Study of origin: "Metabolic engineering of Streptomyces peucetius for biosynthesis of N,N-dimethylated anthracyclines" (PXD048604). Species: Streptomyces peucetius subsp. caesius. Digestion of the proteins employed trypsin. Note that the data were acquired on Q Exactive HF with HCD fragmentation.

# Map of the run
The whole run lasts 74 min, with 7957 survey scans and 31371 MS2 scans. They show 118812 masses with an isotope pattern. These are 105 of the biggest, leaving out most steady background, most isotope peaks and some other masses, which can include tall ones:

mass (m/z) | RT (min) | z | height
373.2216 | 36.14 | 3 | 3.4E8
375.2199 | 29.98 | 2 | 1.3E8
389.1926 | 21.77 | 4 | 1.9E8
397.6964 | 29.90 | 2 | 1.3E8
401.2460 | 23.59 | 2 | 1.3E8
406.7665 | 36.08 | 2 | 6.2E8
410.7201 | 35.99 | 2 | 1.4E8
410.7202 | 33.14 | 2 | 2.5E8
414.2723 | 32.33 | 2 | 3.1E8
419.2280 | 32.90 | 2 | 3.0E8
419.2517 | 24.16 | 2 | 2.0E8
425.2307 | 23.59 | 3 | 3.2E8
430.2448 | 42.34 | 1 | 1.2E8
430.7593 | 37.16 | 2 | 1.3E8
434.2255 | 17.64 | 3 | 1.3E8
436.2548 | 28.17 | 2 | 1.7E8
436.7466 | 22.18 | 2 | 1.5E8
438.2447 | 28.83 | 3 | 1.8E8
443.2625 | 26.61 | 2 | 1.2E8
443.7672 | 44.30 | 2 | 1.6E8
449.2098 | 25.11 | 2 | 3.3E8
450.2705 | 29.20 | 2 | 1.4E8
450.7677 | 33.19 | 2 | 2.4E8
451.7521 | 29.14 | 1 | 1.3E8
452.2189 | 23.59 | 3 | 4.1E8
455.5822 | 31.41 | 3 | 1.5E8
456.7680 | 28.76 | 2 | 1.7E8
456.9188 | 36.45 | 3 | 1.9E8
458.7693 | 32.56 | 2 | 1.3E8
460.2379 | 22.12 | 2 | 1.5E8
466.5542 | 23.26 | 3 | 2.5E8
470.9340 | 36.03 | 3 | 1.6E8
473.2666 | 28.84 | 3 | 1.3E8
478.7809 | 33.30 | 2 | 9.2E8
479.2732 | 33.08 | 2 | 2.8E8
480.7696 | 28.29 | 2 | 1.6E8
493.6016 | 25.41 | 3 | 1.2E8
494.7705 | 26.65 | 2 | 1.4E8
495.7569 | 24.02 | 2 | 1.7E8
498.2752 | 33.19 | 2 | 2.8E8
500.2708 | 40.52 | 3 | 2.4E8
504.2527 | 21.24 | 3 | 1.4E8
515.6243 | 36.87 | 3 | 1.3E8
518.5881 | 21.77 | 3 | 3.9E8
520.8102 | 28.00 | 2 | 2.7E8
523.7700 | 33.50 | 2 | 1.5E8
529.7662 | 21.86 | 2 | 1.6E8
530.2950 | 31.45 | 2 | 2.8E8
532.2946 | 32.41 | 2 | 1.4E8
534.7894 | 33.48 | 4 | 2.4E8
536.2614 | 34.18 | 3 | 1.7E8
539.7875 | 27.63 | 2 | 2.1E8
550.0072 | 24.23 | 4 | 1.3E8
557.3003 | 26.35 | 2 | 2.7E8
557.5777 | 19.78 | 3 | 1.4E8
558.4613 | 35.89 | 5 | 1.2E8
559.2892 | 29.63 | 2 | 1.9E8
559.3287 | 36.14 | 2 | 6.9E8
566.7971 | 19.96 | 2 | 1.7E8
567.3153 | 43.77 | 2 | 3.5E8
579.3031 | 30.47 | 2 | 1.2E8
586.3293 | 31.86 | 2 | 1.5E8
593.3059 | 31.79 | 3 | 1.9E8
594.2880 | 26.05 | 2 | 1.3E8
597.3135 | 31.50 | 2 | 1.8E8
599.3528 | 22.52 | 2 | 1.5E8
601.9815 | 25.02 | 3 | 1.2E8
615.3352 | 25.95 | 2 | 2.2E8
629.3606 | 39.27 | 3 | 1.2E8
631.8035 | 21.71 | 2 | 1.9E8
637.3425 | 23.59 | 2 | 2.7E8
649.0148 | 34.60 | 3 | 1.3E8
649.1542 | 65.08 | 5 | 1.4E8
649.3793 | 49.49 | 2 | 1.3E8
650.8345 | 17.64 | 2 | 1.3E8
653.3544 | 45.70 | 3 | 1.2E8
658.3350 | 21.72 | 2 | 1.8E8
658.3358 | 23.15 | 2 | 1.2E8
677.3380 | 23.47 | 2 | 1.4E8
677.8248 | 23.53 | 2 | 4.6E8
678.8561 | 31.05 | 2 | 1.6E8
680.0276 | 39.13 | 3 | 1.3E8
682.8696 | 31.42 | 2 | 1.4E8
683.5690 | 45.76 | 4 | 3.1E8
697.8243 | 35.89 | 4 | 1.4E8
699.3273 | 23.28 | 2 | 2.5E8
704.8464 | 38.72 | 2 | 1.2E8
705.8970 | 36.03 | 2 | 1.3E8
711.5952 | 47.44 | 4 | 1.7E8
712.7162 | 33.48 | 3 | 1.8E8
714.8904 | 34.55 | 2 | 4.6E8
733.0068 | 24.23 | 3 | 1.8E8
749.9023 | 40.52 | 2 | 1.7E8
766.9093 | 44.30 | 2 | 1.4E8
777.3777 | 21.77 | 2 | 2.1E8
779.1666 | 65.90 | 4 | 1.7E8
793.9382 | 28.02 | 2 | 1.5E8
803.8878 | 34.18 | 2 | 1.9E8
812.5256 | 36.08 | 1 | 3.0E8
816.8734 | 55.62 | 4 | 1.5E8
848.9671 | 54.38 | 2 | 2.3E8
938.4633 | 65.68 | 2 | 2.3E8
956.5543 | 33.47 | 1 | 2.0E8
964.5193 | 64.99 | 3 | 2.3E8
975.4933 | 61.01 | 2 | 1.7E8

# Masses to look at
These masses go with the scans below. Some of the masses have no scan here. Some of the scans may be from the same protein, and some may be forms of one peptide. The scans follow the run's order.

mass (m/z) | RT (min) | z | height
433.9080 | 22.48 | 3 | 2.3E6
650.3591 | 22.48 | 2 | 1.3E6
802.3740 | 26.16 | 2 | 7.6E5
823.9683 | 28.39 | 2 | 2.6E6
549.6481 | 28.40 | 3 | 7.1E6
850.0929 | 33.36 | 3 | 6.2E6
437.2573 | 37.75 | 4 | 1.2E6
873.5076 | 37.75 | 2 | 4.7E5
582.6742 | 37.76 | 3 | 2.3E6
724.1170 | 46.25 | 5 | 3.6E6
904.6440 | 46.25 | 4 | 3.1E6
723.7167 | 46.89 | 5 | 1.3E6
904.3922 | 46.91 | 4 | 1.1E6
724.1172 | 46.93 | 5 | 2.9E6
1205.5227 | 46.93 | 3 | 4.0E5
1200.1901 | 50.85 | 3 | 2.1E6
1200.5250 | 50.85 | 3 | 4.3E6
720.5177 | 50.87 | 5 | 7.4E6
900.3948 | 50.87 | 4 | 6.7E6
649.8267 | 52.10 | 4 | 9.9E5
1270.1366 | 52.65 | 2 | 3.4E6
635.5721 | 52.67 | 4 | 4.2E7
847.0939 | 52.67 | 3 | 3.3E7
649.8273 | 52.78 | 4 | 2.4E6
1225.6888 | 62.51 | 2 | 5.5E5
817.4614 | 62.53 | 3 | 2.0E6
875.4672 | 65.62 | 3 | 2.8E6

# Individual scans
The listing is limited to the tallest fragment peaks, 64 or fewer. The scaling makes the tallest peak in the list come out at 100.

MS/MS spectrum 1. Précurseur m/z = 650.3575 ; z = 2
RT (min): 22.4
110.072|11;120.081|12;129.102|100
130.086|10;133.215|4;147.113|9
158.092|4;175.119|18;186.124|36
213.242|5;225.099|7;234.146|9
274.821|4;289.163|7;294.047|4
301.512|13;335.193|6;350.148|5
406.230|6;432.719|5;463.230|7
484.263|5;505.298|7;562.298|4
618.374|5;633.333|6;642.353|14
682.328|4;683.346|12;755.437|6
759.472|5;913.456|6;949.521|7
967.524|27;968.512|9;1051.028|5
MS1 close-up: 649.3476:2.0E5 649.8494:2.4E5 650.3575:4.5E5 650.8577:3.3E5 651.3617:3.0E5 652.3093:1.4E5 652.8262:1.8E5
Ion assignments:
  147.11 y1 +K
  234.15 y2 +S
  335.19 y3 +T
  406.23 y4 +A
  505.30 y5 +V
  618.37 y6 +I
  755.44 y7 +H
  967.52 y9 +PD
  484.26 y9²⁺
  682.33 b6
  129.10 y1-H2O
  130.09 y1-NH3
  949.52 y9-H2O
  350.15 internal PDH
  463.23 internal PDHI
  562.30 internal PDHIV
  633.33 internal PDHIVA
  110.07 imm H
  120.08 imm F
Call: FGKPDHIVATSK - 99%

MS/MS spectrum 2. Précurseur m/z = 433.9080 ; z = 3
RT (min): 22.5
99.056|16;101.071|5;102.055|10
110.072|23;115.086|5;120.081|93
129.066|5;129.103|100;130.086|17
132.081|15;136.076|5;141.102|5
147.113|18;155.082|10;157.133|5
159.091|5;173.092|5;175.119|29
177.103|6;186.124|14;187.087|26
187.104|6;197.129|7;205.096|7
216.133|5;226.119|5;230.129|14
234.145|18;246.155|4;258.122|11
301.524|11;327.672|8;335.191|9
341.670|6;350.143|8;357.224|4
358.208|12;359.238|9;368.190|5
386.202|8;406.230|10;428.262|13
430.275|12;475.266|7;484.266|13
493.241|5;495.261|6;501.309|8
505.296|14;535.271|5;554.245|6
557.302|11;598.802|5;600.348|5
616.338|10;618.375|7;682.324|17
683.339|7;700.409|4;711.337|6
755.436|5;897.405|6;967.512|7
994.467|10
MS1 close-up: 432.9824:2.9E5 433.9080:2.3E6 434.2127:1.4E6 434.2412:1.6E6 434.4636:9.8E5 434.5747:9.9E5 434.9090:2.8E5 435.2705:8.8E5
The same neutral mass as scan 1, at another charge and at about the same time. Shared peaks include that scan's y2, y3, y4, y5, y6, y7, y9 and y9²⁺.
Ion assignments:
  147.11 y1 +K
  234.15 y2 +S
  335.19 y3 +T
  406.23 y4 +A
  505.30 y5 +V
  618.38 y6 +I
  755.44 y7 +H
  967.51 y9 +PD
  484.27 y9²⁺
  205.10 b2 +FG
  682.32 b6
  341.67 b6²⁺
  129.10 y1-H2O
  130.09 y1-NH3
  216.13 y2-H2O
  475.27 y9-H2O²⁺
  187.09 b2-H2O
  177.10 a2
  155.08 internal AT-H2O
  173.09 internal AT
  186.12 internal GK
  350.14 internal PDH
  110.07 imm H
  120.08 imm F
Call: FGKPDHIVATSK - 99%

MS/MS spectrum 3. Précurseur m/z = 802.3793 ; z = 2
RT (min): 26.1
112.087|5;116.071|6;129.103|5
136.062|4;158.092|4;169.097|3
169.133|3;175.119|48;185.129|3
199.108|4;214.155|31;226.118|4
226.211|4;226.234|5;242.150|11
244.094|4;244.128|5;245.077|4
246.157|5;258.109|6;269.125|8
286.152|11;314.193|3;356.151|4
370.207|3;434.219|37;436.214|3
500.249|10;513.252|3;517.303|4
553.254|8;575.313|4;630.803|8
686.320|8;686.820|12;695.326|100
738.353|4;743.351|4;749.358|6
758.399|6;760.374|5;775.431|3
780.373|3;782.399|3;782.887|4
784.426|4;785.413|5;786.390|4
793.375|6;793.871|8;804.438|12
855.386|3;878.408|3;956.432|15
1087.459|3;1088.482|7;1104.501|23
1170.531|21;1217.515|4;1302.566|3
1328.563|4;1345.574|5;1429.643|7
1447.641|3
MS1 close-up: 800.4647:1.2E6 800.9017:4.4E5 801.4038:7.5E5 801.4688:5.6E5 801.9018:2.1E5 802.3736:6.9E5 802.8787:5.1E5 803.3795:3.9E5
Ion assignments: none made
Call: none found

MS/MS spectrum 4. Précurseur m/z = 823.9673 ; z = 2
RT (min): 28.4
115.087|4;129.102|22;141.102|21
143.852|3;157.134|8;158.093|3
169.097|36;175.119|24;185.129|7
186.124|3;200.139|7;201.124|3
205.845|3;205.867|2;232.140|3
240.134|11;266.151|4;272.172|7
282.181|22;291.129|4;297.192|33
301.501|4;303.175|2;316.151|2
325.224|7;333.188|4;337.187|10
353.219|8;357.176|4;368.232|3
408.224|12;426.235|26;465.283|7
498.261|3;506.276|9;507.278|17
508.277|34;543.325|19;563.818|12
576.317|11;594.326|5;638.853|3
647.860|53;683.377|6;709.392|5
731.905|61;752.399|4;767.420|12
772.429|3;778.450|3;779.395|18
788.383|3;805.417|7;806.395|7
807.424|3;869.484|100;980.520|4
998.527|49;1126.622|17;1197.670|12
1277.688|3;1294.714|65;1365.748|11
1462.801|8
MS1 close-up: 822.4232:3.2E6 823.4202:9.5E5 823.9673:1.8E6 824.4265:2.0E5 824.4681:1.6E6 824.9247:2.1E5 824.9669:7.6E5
Ion assignments:
  175.12 y1 +R
  232.14 y2 +G
  333.19 y3 +T
  543.33 y5 +PL
  772.43 y7 +TQ
  869.48 y8 +P
  998.53 y9 +E
  1126.62 y10 +K
  563.82 y10²⁺
  1197.67 y11 +A
  1294.71 y12 +P
  647.86 y12²⁺
  1365.75 y13 +A
  683.38 y13²⁺
  1462.80 y14 +P
  731.91 y14²⁺
  767.42 y15²⁺ +A
  185.13 b2 +LA
  282.18 b3 +P
  353.22 b4 +A
  778.45 b8
  158.09 y1-NH3
  980.52 y9-H2O
  1277.69 y12-NH3
  638.85 y12-H2O²⁺
  157.13 a2
  325.22 a4
  141.10 internal AP-CO
  169.10 internal AP
  200.14 internal AK
  240.13 internal APA
  266.15 internal PAP
  297.19 internal PAK
  337.19 internal APAP
  368.23 internal APAK
  426.24 internal PAKE
  465.28 internal PAPAK
  594.33 internal PAPAKE
Call: LAPAPAKEPTQPLTGR - 99%

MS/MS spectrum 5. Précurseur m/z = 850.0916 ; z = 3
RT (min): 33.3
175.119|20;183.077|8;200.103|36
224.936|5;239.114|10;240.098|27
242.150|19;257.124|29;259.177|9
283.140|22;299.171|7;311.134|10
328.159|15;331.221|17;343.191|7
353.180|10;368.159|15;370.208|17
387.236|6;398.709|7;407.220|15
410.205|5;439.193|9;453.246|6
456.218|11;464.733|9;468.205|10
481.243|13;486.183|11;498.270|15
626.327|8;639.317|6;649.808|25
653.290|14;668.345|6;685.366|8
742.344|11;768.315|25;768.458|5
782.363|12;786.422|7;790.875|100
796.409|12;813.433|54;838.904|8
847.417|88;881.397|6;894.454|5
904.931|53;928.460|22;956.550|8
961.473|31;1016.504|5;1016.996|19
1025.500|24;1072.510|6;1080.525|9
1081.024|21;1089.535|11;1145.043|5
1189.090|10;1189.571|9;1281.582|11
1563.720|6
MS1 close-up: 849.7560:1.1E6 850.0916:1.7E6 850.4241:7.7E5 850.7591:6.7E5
Ion assignments: none made
Call: no confident match

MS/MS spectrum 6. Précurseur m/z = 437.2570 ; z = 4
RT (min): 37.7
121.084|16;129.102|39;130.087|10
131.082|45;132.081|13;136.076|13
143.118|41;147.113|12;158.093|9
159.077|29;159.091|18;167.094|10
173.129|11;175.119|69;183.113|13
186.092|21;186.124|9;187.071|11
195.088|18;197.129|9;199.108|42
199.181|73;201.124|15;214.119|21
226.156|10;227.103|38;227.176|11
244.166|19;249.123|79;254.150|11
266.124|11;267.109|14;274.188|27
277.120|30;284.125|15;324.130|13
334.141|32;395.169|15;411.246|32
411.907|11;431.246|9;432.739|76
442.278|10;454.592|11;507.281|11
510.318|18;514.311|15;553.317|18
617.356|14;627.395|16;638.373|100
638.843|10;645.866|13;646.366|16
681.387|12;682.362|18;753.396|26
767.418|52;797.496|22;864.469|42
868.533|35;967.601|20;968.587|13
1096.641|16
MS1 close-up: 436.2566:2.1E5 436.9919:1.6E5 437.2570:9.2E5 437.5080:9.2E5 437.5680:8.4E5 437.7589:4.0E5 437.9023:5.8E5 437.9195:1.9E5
Ion assignments:
  147.11 y1 +K
  244.17 y2 +P
  514.31 y4 +RN
  627.40 y5 +I
  797.50 y7 +GI
  868.53 y8 +A
  967.60 y9 +V
  1096.64 y10 +E
  617.36 y11²⁺ +H
  411.91 y11³⁺
  645.87 y12²⁺ +G
  681.39 y13²⁺ +A
  454.59 y13³⁺
  507.28 y15³⁺ +SA
  227.18 b2 +LL
  129.10 y1-H2O
  130.09 y1-NH3
  226.16 y2-H2O
  199.18 a2
  266.12 internal AGH
  324.13 internal GHE
  395.17 internal AGHE
  646.37 y12²⁺ M+1
Call: LLSAAGHEVAGIIRNPK - 99%
Probably mixed in: FEGLPEGAVHVR (3+), giving y1 175.12, y2 274.19, b2 277.12, b3 334.14, y3 411.25, y4 510.32, y6 638.37, y7 767.42, y8 864.47

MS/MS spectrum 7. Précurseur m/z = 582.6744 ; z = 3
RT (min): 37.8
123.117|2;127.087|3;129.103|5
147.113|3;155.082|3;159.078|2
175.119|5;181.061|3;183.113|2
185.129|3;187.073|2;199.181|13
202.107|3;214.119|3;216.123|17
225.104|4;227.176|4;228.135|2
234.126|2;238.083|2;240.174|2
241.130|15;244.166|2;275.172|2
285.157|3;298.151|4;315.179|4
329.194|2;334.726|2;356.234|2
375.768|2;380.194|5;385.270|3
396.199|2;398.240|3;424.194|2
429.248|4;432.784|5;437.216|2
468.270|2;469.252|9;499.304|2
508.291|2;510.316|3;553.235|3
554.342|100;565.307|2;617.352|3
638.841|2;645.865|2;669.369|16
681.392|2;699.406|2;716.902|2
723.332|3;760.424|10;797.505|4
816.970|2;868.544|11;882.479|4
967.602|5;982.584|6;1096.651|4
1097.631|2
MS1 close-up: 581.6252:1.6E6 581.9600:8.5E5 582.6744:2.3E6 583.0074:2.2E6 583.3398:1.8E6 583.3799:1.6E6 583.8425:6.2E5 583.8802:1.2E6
The same neutral mass as scan 6, in a different charge state and at about the same time. The peaks in common include that scan's y2, y7, y8, y9, y10, y11²⁺, y12²⁺ and y13²⁺.
Ion assignments:
  147.11 y1 +K
  244.17 y2 +P
  797.51 y7
  868.54 y8 +A
  967.60 y9 +V
  1096.65 y10 +E
  617.35 y11²⁺ +H
  645.87 y12²⁺ +G
  681.39 y13²⁺ +A
  716.90 y14²⁺ +A
  760.42 y15²⁺ +S
  816.97 y16²⁺ +L
  227.18 b2 +LL
  129.10 y1-H2O
  199.18 a2
Call: LLSAAGHEVAGIIRNPK - 99%
Probably mixed in: IAVNVPSGVPGR (2+), giving y1 175.12, b2 185.13, y3 329.19, b4 398.24, y7 669.37, y9 882.48

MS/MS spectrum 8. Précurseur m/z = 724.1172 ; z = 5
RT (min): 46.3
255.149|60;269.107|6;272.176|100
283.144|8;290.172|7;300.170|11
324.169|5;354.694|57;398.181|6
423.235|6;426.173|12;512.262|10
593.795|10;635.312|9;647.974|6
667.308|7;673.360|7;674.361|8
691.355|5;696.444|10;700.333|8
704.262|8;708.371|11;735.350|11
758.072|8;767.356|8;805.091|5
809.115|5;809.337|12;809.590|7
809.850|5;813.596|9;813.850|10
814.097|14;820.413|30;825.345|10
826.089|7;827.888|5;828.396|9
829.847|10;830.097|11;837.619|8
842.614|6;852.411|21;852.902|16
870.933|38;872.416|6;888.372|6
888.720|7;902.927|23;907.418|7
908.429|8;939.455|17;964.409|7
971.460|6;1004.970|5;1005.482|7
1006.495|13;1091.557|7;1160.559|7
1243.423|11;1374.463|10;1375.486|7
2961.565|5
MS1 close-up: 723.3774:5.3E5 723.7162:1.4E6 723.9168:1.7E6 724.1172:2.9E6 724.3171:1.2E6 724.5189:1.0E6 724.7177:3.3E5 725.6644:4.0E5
Ion assignments:
  423.24 y3 +FTR
  290.17 y4²⁺ +R
  708.37 y5 +E
  354.69 y5²⁺
  512.26 y8²⁺ +VTD
  593.80 y9²⁺ +Y
  667.31 y10²⁺ +M[Oxidation]
  767.36 y12²⁺ +AE
  852.41 y14²⁺ +GL
  902.93 y15²⁺ +T
  971.46 y16²⁺ +H
  647.97 y16³⁺
  300.17 b2 +WI
  691.36 y5-NH3
  907.42 y7-NH3
  1006.50 y8-NH3
  635.31 y10-CH4SO²⁺
  735.35 y12-CH4SO²⁺
  870.93 y15-CH4SO²⁺
  939.46 y16-CH4SO²⁺
  272.18 a2
  426.17 internal SSNH
  908.43 y7-NH3 M+1
Call: WISSNHYDC[Carbamidomethyl]SYEMHTGLAEM[Oxidation]YVTDERFTR picked at isotope +2 - 85%

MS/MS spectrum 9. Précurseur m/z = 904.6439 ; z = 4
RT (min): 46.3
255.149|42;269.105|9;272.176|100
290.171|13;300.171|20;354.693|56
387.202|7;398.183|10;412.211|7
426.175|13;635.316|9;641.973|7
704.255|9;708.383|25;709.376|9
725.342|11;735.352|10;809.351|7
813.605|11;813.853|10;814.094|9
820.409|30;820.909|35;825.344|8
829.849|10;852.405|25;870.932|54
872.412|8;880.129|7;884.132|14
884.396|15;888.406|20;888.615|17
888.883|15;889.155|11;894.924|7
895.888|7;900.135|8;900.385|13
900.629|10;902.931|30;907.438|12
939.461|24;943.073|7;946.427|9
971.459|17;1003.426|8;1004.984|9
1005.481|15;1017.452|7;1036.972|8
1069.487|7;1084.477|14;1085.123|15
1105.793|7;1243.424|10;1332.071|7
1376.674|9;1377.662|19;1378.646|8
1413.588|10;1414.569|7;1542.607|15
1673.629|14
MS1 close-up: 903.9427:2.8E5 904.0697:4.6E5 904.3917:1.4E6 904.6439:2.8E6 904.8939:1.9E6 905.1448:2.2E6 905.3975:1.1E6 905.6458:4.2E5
Ion assignments:
  290.17 y4²⁺
  708.38 y5 +E
  354.69 y5²⁺
  412.21 y6²⁺ +D
  852.41 y14²⁺
  902.93 y15²⁺ +T
  971.46 y16²⁺ +H
  1036.97 y17²⁺ +M
  1105.79 y27³⁺
  300.17 b2 +WI
  387.20 b3 +S
  725.34 b6 +SNH
  888.41 b7 +Y
  1003.43 b8 +D
  1542.61 b12
  1673.63 b13 +M
  907.44 y7-NH3
  820.41 y14-CH4SO²⁺
  870.93 y15-CH4SO²⁺
  939.46 y16-CH4SO²⁺
  1004.98 y17-CH4SO²⁺
  272.18 a2
  900.14 precursor-NH3⁴⁺
  269.11 internal MH
  426.18 internal SSNH
  820.91 y14-CH4SO²⁺ M+1
  900.39 precursor-NH3⁴⁺ M+1
  900.63 precursor-NH3⁴⁺ M+2
  1005.48 y17-CH4SO²⁺ M+1
Call: WISSNHYDC[Carbamidomethyl]SYEMHTGLAEM[Oxidation]YVTDERFTR picked at isotope +1 - 90%

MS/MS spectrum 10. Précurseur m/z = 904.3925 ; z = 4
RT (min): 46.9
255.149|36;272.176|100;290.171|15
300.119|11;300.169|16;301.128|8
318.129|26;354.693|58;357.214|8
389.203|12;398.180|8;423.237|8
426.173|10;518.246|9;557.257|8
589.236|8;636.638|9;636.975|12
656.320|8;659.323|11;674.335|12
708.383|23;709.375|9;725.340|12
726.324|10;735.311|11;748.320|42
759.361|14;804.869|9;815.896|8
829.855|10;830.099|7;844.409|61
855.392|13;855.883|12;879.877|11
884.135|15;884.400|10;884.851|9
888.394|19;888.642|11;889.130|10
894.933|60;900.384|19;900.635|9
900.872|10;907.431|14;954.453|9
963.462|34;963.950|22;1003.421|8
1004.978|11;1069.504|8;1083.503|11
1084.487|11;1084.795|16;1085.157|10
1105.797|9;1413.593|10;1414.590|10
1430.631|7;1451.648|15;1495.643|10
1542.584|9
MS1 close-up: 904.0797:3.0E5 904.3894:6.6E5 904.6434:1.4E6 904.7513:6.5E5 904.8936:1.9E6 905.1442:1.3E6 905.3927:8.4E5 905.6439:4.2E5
Ion assignments:
  423.24 y3 +FTR
  290.17 y4²⁺ +R
  708.38 y5 +E
  354.69 y5²⁺
  659.32 y10²⁺
  759.36 y12²⁺ +AE
  815.90 y13²⁺ +L
  844.41 y14²⁺ +G
  894.93 y15²⁺ +T
  963.46 y16²⁺ +H
  1105.80 y27³⁺
  300.17 b2 +WI
  725.34 b6
  888.39 b7 +Y
  1003.42 b8 +D
  1542.58 b12
  907.43 y7-NH3
  954.45 y16-H2O²⁺
  272.18 a2
  301.13 internal HY
  426.17 internal SSNH
Call: WISSNHYDC[Carbamidomethyl]SYEM[Oxidation]HTGLAEMYVTDERFTR - 99%

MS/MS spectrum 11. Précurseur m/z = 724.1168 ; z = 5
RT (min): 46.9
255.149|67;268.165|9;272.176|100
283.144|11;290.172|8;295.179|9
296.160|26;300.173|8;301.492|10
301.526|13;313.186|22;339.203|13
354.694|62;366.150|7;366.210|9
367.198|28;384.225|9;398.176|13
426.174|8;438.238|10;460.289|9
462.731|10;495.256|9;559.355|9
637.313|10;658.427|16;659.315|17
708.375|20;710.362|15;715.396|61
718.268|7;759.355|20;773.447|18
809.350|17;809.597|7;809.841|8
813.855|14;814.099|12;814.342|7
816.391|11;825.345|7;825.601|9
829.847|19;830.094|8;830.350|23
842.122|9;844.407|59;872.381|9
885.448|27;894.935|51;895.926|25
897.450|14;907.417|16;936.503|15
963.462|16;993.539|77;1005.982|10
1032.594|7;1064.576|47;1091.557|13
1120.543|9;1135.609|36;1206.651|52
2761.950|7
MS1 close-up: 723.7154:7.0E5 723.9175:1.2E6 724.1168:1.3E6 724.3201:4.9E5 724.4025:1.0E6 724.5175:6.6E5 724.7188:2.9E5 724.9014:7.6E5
Ion assignments:
  290.17 y4²⁺
  708.38 y5 +E
  354.69 y5²⁺
  462.73 y7²⁺ +TD
  659.32 y10²⁺ +MYV
  759.36 y12²⁺ +AE
  844.41 y14²⁺ +GL
  894.94 y15²⁺ +T
  963.46 y16²⁺ +H
  300.17 b2 +WI
  907.42 y7-NH3
  272.18 a2
  426.17 internal SSNH
Call: WISSNHYDC[Carbamidomethyl]SYEM[Oxidation]HTGLAEMYVTDERFTR picked at isotope +2 - 85%

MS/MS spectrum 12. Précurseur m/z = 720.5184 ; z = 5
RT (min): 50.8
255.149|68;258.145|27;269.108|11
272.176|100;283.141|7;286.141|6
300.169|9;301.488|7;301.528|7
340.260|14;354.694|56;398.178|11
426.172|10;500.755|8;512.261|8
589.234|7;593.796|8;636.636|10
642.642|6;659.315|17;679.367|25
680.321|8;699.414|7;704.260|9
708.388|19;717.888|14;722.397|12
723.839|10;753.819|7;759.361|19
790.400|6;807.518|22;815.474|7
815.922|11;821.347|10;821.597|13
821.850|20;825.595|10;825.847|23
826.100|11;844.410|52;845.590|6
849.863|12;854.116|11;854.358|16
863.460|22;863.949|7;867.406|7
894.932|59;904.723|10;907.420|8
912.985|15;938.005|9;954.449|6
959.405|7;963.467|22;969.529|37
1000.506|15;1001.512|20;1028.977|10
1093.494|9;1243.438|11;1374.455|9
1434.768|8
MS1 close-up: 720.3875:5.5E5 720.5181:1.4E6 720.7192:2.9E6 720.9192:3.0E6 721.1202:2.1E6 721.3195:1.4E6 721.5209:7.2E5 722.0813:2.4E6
Against scan 10, the neutral mass is about 15.99 Da lighter. The peaks in common include that scan's b2, y5, y5²⁺, y10²⁺, y12²⁺, y14²⁺, y15²⁺ and y16²⁺.
Ion assignments:
  708.39 y5
  354.69 y5²⁺
  512.26 y8²⁺ +VTD
  593.80 y9²⁺ +Y
  659.32 y10²⁺ +M
  723.84 y11²⁺ +E
  759.36 y12²⁺ +A
  844.41 y14²⁺ +GL
  894.93 y15²⁺ +T
  963.47 y16²⁺ +H
  642.64 y16³⁺
  1028.98 y17²⁺ +M
  1093.49 y18²⁺ +E
  300.17 b2 +WI
  907.42 y7-NH3
  954.45 y16-H2O²⁺
  272.18 a2
  426.17 internal SSNH
Call: WISSNHYDC[Carbamidomethyl]SYEMHTGLAEMYVTDERFTR - 90%

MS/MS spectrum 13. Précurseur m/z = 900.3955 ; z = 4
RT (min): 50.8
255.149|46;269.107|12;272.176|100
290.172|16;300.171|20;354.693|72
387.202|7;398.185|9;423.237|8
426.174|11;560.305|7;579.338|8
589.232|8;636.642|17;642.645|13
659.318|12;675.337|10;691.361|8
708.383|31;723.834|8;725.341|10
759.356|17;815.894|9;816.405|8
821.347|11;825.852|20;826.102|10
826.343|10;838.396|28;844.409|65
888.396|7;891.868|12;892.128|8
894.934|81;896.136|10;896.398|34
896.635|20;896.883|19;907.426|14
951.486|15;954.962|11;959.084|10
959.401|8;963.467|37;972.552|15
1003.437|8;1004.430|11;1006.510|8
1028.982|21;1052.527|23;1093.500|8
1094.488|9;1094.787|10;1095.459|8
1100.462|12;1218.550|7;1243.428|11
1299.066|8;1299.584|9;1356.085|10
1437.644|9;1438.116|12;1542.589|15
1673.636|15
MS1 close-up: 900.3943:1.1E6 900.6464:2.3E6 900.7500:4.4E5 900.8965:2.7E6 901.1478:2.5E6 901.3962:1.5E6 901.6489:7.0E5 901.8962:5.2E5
The same neutral mass as scan 12, at another charge and at about the same time. The peaks in common include that scan's y11²⁺, y12²⁺, y14²⁺, y15²⁺, y16²⁺, y16³⁺, y17²⁺ and y18²⁺.
Ion assignments:
  423.24 y3 +FTR
  579.34 y4 +R
  290.17 y4²⁺
  708.38 y5 +E
  354.69 y5²⁺
  659.32 y10²⁺
  723.83 y11²⁺ +E
  759.36 y12²⁺ +A
  815.89 y13²⁺ +L
  844.41 y14²⁺ +G
  894.93 y15²⁺ +T
  963.47 y16²⁺ +H
  642.65 y16³⁺
  1028.98 y17²⁺ +M
  1093.50 y18²⁺ +E
  1218.55 y20²⁺ +SY
  1356.09 y22²⁺ +DC[Carbamidomethyl]
  1004.43 y24³⁺ +HY
  1100.46 y27³⁺ +SSN
  300.17 b2 +WI
  387.20 b3 +S
  725.34 b6 +SNH
  888.40 b7 +Y
  1003.44 b8 +D
  1542.59 b12
  1673.64 b13 +M
  691.36 y5-NH3
  907.43 y7-NH3
  1006.51 y8-NH3
  954.96 y16-NH3²⁺
  272.18 a2
  896.14 precursor-NH3⁴⁺
  269.11 internal MH
  426.17 internal SSNH
Call: WISSNHYDC[Carbamidomethyl]SYEMHTGLAEMYVTDERFTR - 99%

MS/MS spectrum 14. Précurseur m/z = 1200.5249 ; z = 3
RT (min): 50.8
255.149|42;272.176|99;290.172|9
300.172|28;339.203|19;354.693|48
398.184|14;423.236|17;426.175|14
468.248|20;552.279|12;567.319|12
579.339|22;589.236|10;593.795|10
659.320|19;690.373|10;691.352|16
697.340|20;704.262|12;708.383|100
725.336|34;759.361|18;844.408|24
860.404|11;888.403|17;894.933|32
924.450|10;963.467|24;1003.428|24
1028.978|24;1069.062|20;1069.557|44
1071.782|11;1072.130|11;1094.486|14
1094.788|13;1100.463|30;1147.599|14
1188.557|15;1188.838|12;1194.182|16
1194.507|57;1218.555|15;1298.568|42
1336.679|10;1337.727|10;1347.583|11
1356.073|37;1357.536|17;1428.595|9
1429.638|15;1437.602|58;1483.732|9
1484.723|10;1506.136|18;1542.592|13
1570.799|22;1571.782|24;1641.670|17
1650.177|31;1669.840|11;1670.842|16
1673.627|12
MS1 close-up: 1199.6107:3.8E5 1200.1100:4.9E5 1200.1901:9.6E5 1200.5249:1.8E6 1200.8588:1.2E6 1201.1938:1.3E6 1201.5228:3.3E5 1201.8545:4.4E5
Ion assignments:
  423.24 y3 +FTR
  579.34 y4 +R
  290.17 y4²⁺
  708.38 y5 +E
  354.69 y5²⁺
  924.45 y7 +TD
  593.80 y9²⁺ +YV
  659.32 y10²⁺ +M
  759.36 y12²⁺ +AE
  844.41 y14²⁺ +GL
  894.93 y15²⁺ +T
  963.47 y16²⁺ +H
  1028.98 y17²⁺ +M
  1218.56 y20²⁺ +SYE
  1298.57 y21²⁺ +C[Carbamidomethyl]
  1356.07 y22²⁺ +D
  1437.60 y23²⁺ +Y
  1506.14 y24²⁺ +H
  1650.18 y27²⁺ +SSN
  1100.46 y27³⁺
  300.17 b2 +WI
  725.34 b6
  888.40 b7 +Y
  1003.43 b8 +D
  1542.59 b12
  1673.63 b13 +M
  690.37 y5-H2O
  691.35 y5-NH3
  1429.64 y11-NH3
  1347.58 y22-NH3²⁺
  1428.60 y23-H2O²⁺
  1641.67 y27-NH3²⁺
  272.18 a2
  697.34 a6
  860.40 a7
  1194.18 precursor-H2O³⁺
  1194.51 precursor-NH3³⁺
  426.18 internal SSNH
Call: WISSNHYDC[Carbamidomethyl]SYEMHTGLAEMYVTDERFTR picked at isotope +1 - 99%

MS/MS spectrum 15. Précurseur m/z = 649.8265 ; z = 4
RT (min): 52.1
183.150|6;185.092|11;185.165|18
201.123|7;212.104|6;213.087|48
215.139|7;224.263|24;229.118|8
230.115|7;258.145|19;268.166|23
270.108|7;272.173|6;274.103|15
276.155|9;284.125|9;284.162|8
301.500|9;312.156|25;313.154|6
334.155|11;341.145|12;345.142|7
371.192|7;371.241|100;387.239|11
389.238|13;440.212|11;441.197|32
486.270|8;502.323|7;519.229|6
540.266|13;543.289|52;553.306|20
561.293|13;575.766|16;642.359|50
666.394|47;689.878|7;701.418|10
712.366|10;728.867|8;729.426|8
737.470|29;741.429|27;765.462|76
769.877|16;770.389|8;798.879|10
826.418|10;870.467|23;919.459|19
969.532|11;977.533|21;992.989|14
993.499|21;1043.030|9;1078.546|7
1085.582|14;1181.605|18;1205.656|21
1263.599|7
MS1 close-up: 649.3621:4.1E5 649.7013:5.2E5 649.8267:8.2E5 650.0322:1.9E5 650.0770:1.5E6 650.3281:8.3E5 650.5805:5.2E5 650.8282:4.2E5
Ion assignments:
  276.16 y2 +EK
  389.24 y3 +I
  502.32 y4 +L
  701.42 y6 +AQ
  712.37 y12²⁺
  769.88 y13²⁺ +D
  826.42 y14²⁺ +L
  919.46 y15²⁺ +W
  992.99 y16²⁺ +F
  230.12 b3 +ATG
  345.14 b4 +D
  258.15 y2-H2O
  993.50 y8-NH3
  212.10 b3-H2O
Call: ATGDPAVFWLDEGRAH[Carbamidomethyl]DAQLIEK - 25%; ATGDPAVFWLDE[Carbamidomethyl]GRAHDAQLIEK - 5%; ATGDPAVFWLDEGRAHD[Carbamidomethyl]AQLIEK - 5%
These differ only in where the modification sits.

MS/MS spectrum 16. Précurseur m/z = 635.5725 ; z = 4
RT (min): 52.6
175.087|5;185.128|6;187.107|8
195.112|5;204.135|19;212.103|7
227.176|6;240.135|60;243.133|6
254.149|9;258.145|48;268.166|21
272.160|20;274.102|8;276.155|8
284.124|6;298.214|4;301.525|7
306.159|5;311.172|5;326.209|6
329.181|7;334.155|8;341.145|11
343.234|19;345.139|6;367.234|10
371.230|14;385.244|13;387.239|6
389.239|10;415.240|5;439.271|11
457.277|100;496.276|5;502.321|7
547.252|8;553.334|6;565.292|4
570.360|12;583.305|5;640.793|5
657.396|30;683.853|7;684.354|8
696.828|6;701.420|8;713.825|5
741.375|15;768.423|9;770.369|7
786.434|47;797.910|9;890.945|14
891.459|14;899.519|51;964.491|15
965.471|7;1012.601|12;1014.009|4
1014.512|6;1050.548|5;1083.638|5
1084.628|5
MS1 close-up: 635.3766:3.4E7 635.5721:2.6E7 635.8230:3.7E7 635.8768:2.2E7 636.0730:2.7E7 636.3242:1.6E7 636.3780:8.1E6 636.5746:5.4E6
Ion assignments:
  276.16 y2 +EK
  389.24 y3 +I
  502.32 y4 +L
  701.42 y6 +AQ
  683.85 y12²⁺
  741.38 y13²⁺ +D
  797.91 y14²⁺ +L
  890.95 y15²⁺ +W
  964.49 y16²⁺ +F
  1014.01 y17²⁺ +V
  345.14 b4
  258.15 y2-H2O
  371.23 y3-H2O
  212.10 b3-H2O
  268.17 internal PAV
  274.10 internal TGD
  284.12 internal DPA
  341.15 internal GDPA
  684.35 y12²⁺ M+1
  1014.51 y17²⁺ M+1
Call: ATGDPAVFWLDEGRAHDAQLIEK - 99%
Probably mixed in: VSALLESLPGVGK (2+), giving b2 187.11, y2 204.14, y5 457.28, y6 570.36, y7 657.40, y8 786.43, y9 899.52, y10 1012.60, y11 1083.64

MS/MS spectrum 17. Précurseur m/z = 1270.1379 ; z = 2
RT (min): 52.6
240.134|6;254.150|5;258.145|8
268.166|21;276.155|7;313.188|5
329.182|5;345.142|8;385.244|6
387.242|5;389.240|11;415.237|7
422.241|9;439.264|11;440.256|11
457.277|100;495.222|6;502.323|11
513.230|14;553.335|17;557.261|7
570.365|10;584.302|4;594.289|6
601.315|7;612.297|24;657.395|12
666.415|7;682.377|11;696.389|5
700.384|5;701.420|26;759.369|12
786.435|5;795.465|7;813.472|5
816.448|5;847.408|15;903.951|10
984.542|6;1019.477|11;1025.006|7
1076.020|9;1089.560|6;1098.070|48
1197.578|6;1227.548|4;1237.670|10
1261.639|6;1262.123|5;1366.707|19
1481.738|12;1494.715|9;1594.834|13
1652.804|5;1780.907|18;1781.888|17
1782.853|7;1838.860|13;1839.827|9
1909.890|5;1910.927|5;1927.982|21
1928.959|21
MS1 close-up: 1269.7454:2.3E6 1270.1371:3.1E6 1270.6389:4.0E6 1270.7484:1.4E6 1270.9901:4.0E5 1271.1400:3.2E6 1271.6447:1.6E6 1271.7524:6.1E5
The same neutral mass as scan 16, in a different charge state and at about the same time. Recurring here: that scan's b4, y2, y3, y4 and y6.
Ion assignments:
  276.16 y2 +EK
  389.24 y3 +I
  502.32 y4 +L
  701.42 y6 +AQ
  816.45 y7 +D
  1237.67 y11
  1366.71 y12 +E
  1481.74 y13 +D
  1594.83 y14 +L
  1780.91 y15 +W
  1927.98 y16 +F
  1098.07 y19²⁺ +PAV
  345.14 b4
  513.23 b6 +PA
  612.30 b7 +V
  759.37 b8 +F
  1838.86 b17
  1909.89 b18 +A
  1019.48 b19²⁺ +Q
  1076.02 b20²⁺ +L
  258.15 y2-H2O
  1910.93 y16-NH3
  1089.56 y19-NH3²⁺
  495.22 b6-H2O
  594.29 b7-H2O
  584.30 a7
  268.17 internal PAV
  313.19 internal AQL
  415.24 internal PAVF
  601.32 internal PAVFW
Call: ATGDPAVFWLDEGRAHDAQLIEK - 99%

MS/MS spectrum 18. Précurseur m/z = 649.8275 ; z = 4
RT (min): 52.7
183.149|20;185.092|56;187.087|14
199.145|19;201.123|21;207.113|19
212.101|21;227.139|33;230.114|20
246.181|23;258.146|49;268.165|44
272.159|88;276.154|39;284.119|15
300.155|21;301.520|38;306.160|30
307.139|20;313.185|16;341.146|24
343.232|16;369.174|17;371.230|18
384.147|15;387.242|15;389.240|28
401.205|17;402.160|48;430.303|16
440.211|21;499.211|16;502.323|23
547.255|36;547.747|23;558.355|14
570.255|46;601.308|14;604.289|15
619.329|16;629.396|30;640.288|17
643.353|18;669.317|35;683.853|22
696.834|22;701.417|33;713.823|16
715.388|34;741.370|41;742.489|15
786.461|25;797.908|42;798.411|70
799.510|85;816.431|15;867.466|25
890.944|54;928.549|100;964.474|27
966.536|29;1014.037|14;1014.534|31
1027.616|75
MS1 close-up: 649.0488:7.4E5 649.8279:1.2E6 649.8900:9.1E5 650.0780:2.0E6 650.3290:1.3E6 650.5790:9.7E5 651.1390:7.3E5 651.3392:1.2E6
Relative to scan 17, this peptide measures about 57.02 Da heavier. Recurring here: that scan's y2, y3, y4, y6 and y7. Shifted by that mass: scan 17's b4 to 402.16, b6 to 570.26, b7 to 669.32.
Ion assignments:
  276.15 y2 +EK
  389.24 y3 +I
  502.32 y4 +L
  701.42 y6 +AQ
  816.43 y7 +D
  619.33 y11²⁺
  683.85 y12²⁺ +E
  741.37 y13²⁺ +D
  797.91 y14²⁺ +L
  890.94 y15²⁺ +W
  964.47 y16²⁺ +F
  1014.04 y17²⁺ +V
  230.11 b2 +[Carbamidomethyl]-AT
  402.16 b4 +GD
  499.21 b5 +P
  570.26 b6 +A
  669.32 b7 +V
  258.15 y2-H2O
  371.23 y3-H2O
  212.10 b2-H2O
  384.15 b4-H2O
  268.17 internal PAV
  313.19 internal AQL
  341.15 internal GDPA
  601.31 internal PAVFW
  798.41 y14²⁺ M+1
  1014.53 y17²⁺ M+1
Call: [Carbamidomethyl]-ATGDPAVFWLDEGRAHDAQLIEK - 70%

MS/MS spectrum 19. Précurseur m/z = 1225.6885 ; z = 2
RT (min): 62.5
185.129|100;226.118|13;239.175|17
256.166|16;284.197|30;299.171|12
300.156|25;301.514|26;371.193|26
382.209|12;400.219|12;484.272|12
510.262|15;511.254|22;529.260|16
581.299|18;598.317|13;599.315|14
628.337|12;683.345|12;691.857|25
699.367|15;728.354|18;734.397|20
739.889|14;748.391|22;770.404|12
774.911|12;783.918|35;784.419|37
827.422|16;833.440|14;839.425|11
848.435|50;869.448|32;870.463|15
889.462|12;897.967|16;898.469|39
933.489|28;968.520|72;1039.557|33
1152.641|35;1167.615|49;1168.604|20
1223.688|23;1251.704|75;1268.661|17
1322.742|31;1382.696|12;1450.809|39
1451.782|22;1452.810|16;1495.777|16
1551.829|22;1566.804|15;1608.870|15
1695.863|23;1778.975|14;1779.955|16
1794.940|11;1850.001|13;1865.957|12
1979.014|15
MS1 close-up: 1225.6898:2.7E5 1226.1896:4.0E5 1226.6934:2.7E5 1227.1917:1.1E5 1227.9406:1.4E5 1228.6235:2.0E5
Ion assignments:
  185.13 b2 +AL
  284.20 b3 +V
  1152.64 b12
  1251.70 b13 +V
  1322.74 b14 +A
  1450.81 b15 +Q
  1551.83 b16 +T
  1608.87 b17 +G
  833.44 b18²⁺ +G
  1778.98 b19 +L
  1850.00 b20 +A
  1039.56 b22²⁺ +EV
  226.12 internal PGA
  256.17 internal AIA
  299.17 internal VAQ
  300.16 internal AEV
  371.19 internal GLAE
  400.22 internal VAQT
Call: ALVPGATADRTVVAQTGGLAEVAIAV - 90%

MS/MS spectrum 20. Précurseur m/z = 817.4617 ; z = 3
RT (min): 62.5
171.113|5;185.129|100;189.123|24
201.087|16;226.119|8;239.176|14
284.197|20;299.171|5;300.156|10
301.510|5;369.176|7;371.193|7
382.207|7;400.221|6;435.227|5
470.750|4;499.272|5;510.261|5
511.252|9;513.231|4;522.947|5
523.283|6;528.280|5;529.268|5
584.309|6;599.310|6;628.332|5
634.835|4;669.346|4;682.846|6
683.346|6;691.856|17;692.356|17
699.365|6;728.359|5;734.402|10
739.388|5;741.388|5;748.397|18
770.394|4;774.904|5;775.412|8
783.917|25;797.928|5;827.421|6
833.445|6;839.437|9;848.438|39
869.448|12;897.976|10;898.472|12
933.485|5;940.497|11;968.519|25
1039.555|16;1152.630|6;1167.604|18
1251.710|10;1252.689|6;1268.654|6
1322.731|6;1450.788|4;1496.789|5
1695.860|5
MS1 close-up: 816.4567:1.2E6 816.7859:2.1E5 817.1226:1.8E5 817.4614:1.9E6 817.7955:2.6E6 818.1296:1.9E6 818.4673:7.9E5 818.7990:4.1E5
The same neutral mass as scan 19, in a different charge state and at about the same time. Recurring here: scan 19's b2, b3, b12, b13, b14, b15, b18²⁺ and b22²⁺.
Ion assignments:
  189.12 y2 +AV
  185.13 b2 +AL
  284.20 b3 +V
  1152.63 b12
  1251.71 b13 +V
  1322.73 b14 +A
  1450.79 b15 +Q
  833.45 b18²⁺ +TGG
  1039.56 b22²⁺
  171.11 y2-H2O
  226.12 internal PGA
  299.17 internal VAQ
  300.16 internal AEV
  371.19 internal GLAE
  513.23 internal PGATAD
Call: ALVPGATADRTVVAQTGGLAEVAIAV - 90%

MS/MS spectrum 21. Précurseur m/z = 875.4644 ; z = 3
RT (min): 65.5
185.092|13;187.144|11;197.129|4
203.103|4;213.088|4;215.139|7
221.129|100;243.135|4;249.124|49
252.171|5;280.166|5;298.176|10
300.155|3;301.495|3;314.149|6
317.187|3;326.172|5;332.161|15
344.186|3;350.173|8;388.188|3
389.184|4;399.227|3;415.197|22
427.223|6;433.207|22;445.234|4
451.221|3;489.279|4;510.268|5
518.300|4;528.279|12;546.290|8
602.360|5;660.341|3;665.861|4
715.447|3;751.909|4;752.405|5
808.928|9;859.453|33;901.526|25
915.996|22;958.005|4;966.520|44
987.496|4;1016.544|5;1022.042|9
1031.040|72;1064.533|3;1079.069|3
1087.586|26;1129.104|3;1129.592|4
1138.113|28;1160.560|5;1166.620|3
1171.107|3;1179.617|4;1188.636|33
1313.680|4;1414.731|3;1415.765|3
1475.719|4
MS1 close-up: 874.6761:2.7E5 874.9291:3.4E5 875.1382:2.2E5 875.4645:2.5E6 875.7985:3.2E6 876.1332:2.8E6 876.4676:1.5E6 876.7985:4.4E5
Ion assignments:
  489.28 y4
  602.36 y5 +L
  715.45 y6 +L
  901.53 y7 +W
  1016.54 y8 +D
  665.86 y11²⁺ +SAR
  751.91 y13²⁺ +AT
  808.93 y14²⁺ +N
  859.45 y15²⁺ +T
  916.00 y16²⁺ +I
  966.52 y17²⁺ +T
  1031.04 y18²⁺ +E
  1087.59 y19²⁺ +I
  1138.11 y20²⁺ +T
  1188.64 y21²⁺ +T
  249.12 b2 +TF
  350.17 b3 +T
  451.22 b4 +T
  1414.73 y12-NH3
  958.01 y17-NH3²⁺
  1022.04 y18-H2O²⁺
  1079.07 y19-NH3²⁺
  1129.10 y20-H2O²⁺
  1129.59 y20-NH3²⁺
  1179.62 y21-H2O²⁺
  332.16 b3-H2O
  433.21 b4-H2O
  546.29 b5-H2O
  221.13 a2
  185.09 internal TT-H2O
  187.14 internal TI-CO
  197.13 internal TI-H2O
  203.10 internal TT
  215.14 internal TI
  243.14 internal IE
  415.20 internal DWL
  528.28 internal DWLL
  752.41 y13²⁺ M+1
Call: TFTTIETITNATSARDWLLSNLR - 99%

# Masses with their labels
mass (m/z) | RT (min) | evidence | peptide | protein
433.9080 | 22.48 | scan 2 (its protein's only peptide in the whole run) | FGKPDHIVATSK | Ppx/GppA family phosphatase (A0ABY6ICQ5) (rests on one peptide)
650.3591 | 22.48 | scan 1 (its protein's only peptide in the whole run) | FGKPDHIVATSK | Ppx/GppA family phosphatase (A0ABY6ICQ5) (rests on one peptide)
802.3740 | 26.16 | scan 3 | unknown | -
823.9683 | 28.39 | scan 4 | LAPAPAKEPTQPLTGR | -
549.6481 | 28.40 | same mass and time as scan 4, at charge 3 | LAPAPAKEPTQPLTGR | -
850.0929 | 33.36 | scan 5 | unknown | -
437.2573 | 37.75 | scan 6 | LLSAAGHEVAGIIRNPK | -
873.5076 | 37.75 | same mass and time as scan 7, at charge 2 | LLSAAGHEVAGIIRNPK | -
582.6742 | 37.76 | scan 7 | LLSAAGHEVAGIIRNPK | -
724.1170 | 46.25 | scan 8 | WISSNHYDC[Carbamidomethyl]SYEMHTGLAEM[Oxidation]YVTDERFTR picked at isotope +2 | -
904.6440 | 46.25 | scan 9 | WISSNHYDC[Carbamidomethyl]SYEMHTGLAEM[Oxidation]YVTDERFTR picked at isotope +1 | -
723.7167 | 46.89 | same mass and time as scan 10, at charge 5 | WISSNHYDC[Carbamidomethyl]SYEM[Oxidation]HTGLAEMYVTDERFTR | -
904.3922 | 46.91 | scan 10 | WISSNHYDC[Carbamidomethyl]SYEM[Oxidation]HTGLAEMYVTDERFTR | -
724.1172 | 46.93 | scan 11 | WISSNHYDC[Carbamidomethyl]SYEM[Oxidation]HTGLAEMYVTDERFTR picked at isotope +2 | -
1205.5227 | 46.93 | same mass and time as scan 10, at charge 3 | WISSNHYDC[Carbamidomethyl]SYEM[Oxidation]HTGLAEMYVTDERFTR | -
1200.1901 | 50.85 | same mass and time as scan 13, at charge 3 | WISSNHYDC[Carbamidomethyl]SYEMHTGLAEMYVTDERFTR | -
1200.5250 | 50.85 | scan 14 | WISSNHYDC[Carbamidomethyl]SYEMHTGLAEMYVTDERFTR picked at isotope +1 | -
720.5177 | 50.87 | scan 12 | WISSNHYDC[Carbamidomethyl]SYEMHTGLAEMYVTDERFTR | -
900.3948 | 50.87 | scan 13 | WISSNHYDC[Carbamidomethyl]SYEMHTGLAEMYVTDERFTR | -
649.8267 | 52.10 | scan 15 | ATGDPAVFWLDEGRAH[Carbamidomethyl]DAQLIEK (only a guess) | -
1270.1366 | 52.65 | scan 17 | ATGDPAVFWLDEGRAHDAQLIEK | -
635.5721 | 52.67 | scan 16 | ATGDPAVFWLDEGRAHDAQLIEK | -
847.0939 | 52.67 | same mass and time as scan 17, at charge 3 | ATGDPAVFWLDEGRAHDAQLIEK | -
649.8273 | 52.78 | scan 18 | [Carbamidomethyl]-ATGDPAVFWLDEGRAHDAQLIEK (uncertain) | -
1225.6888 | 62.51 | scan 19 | ALVPGATADRTVVAQTGGLAEVAIAV | -
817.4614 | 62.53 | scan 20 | ALVPGATADRTVVAQTGGLAEVAIAV | -
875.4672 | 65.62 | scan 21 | TFTTIETITNATSARDWLLSNLR | -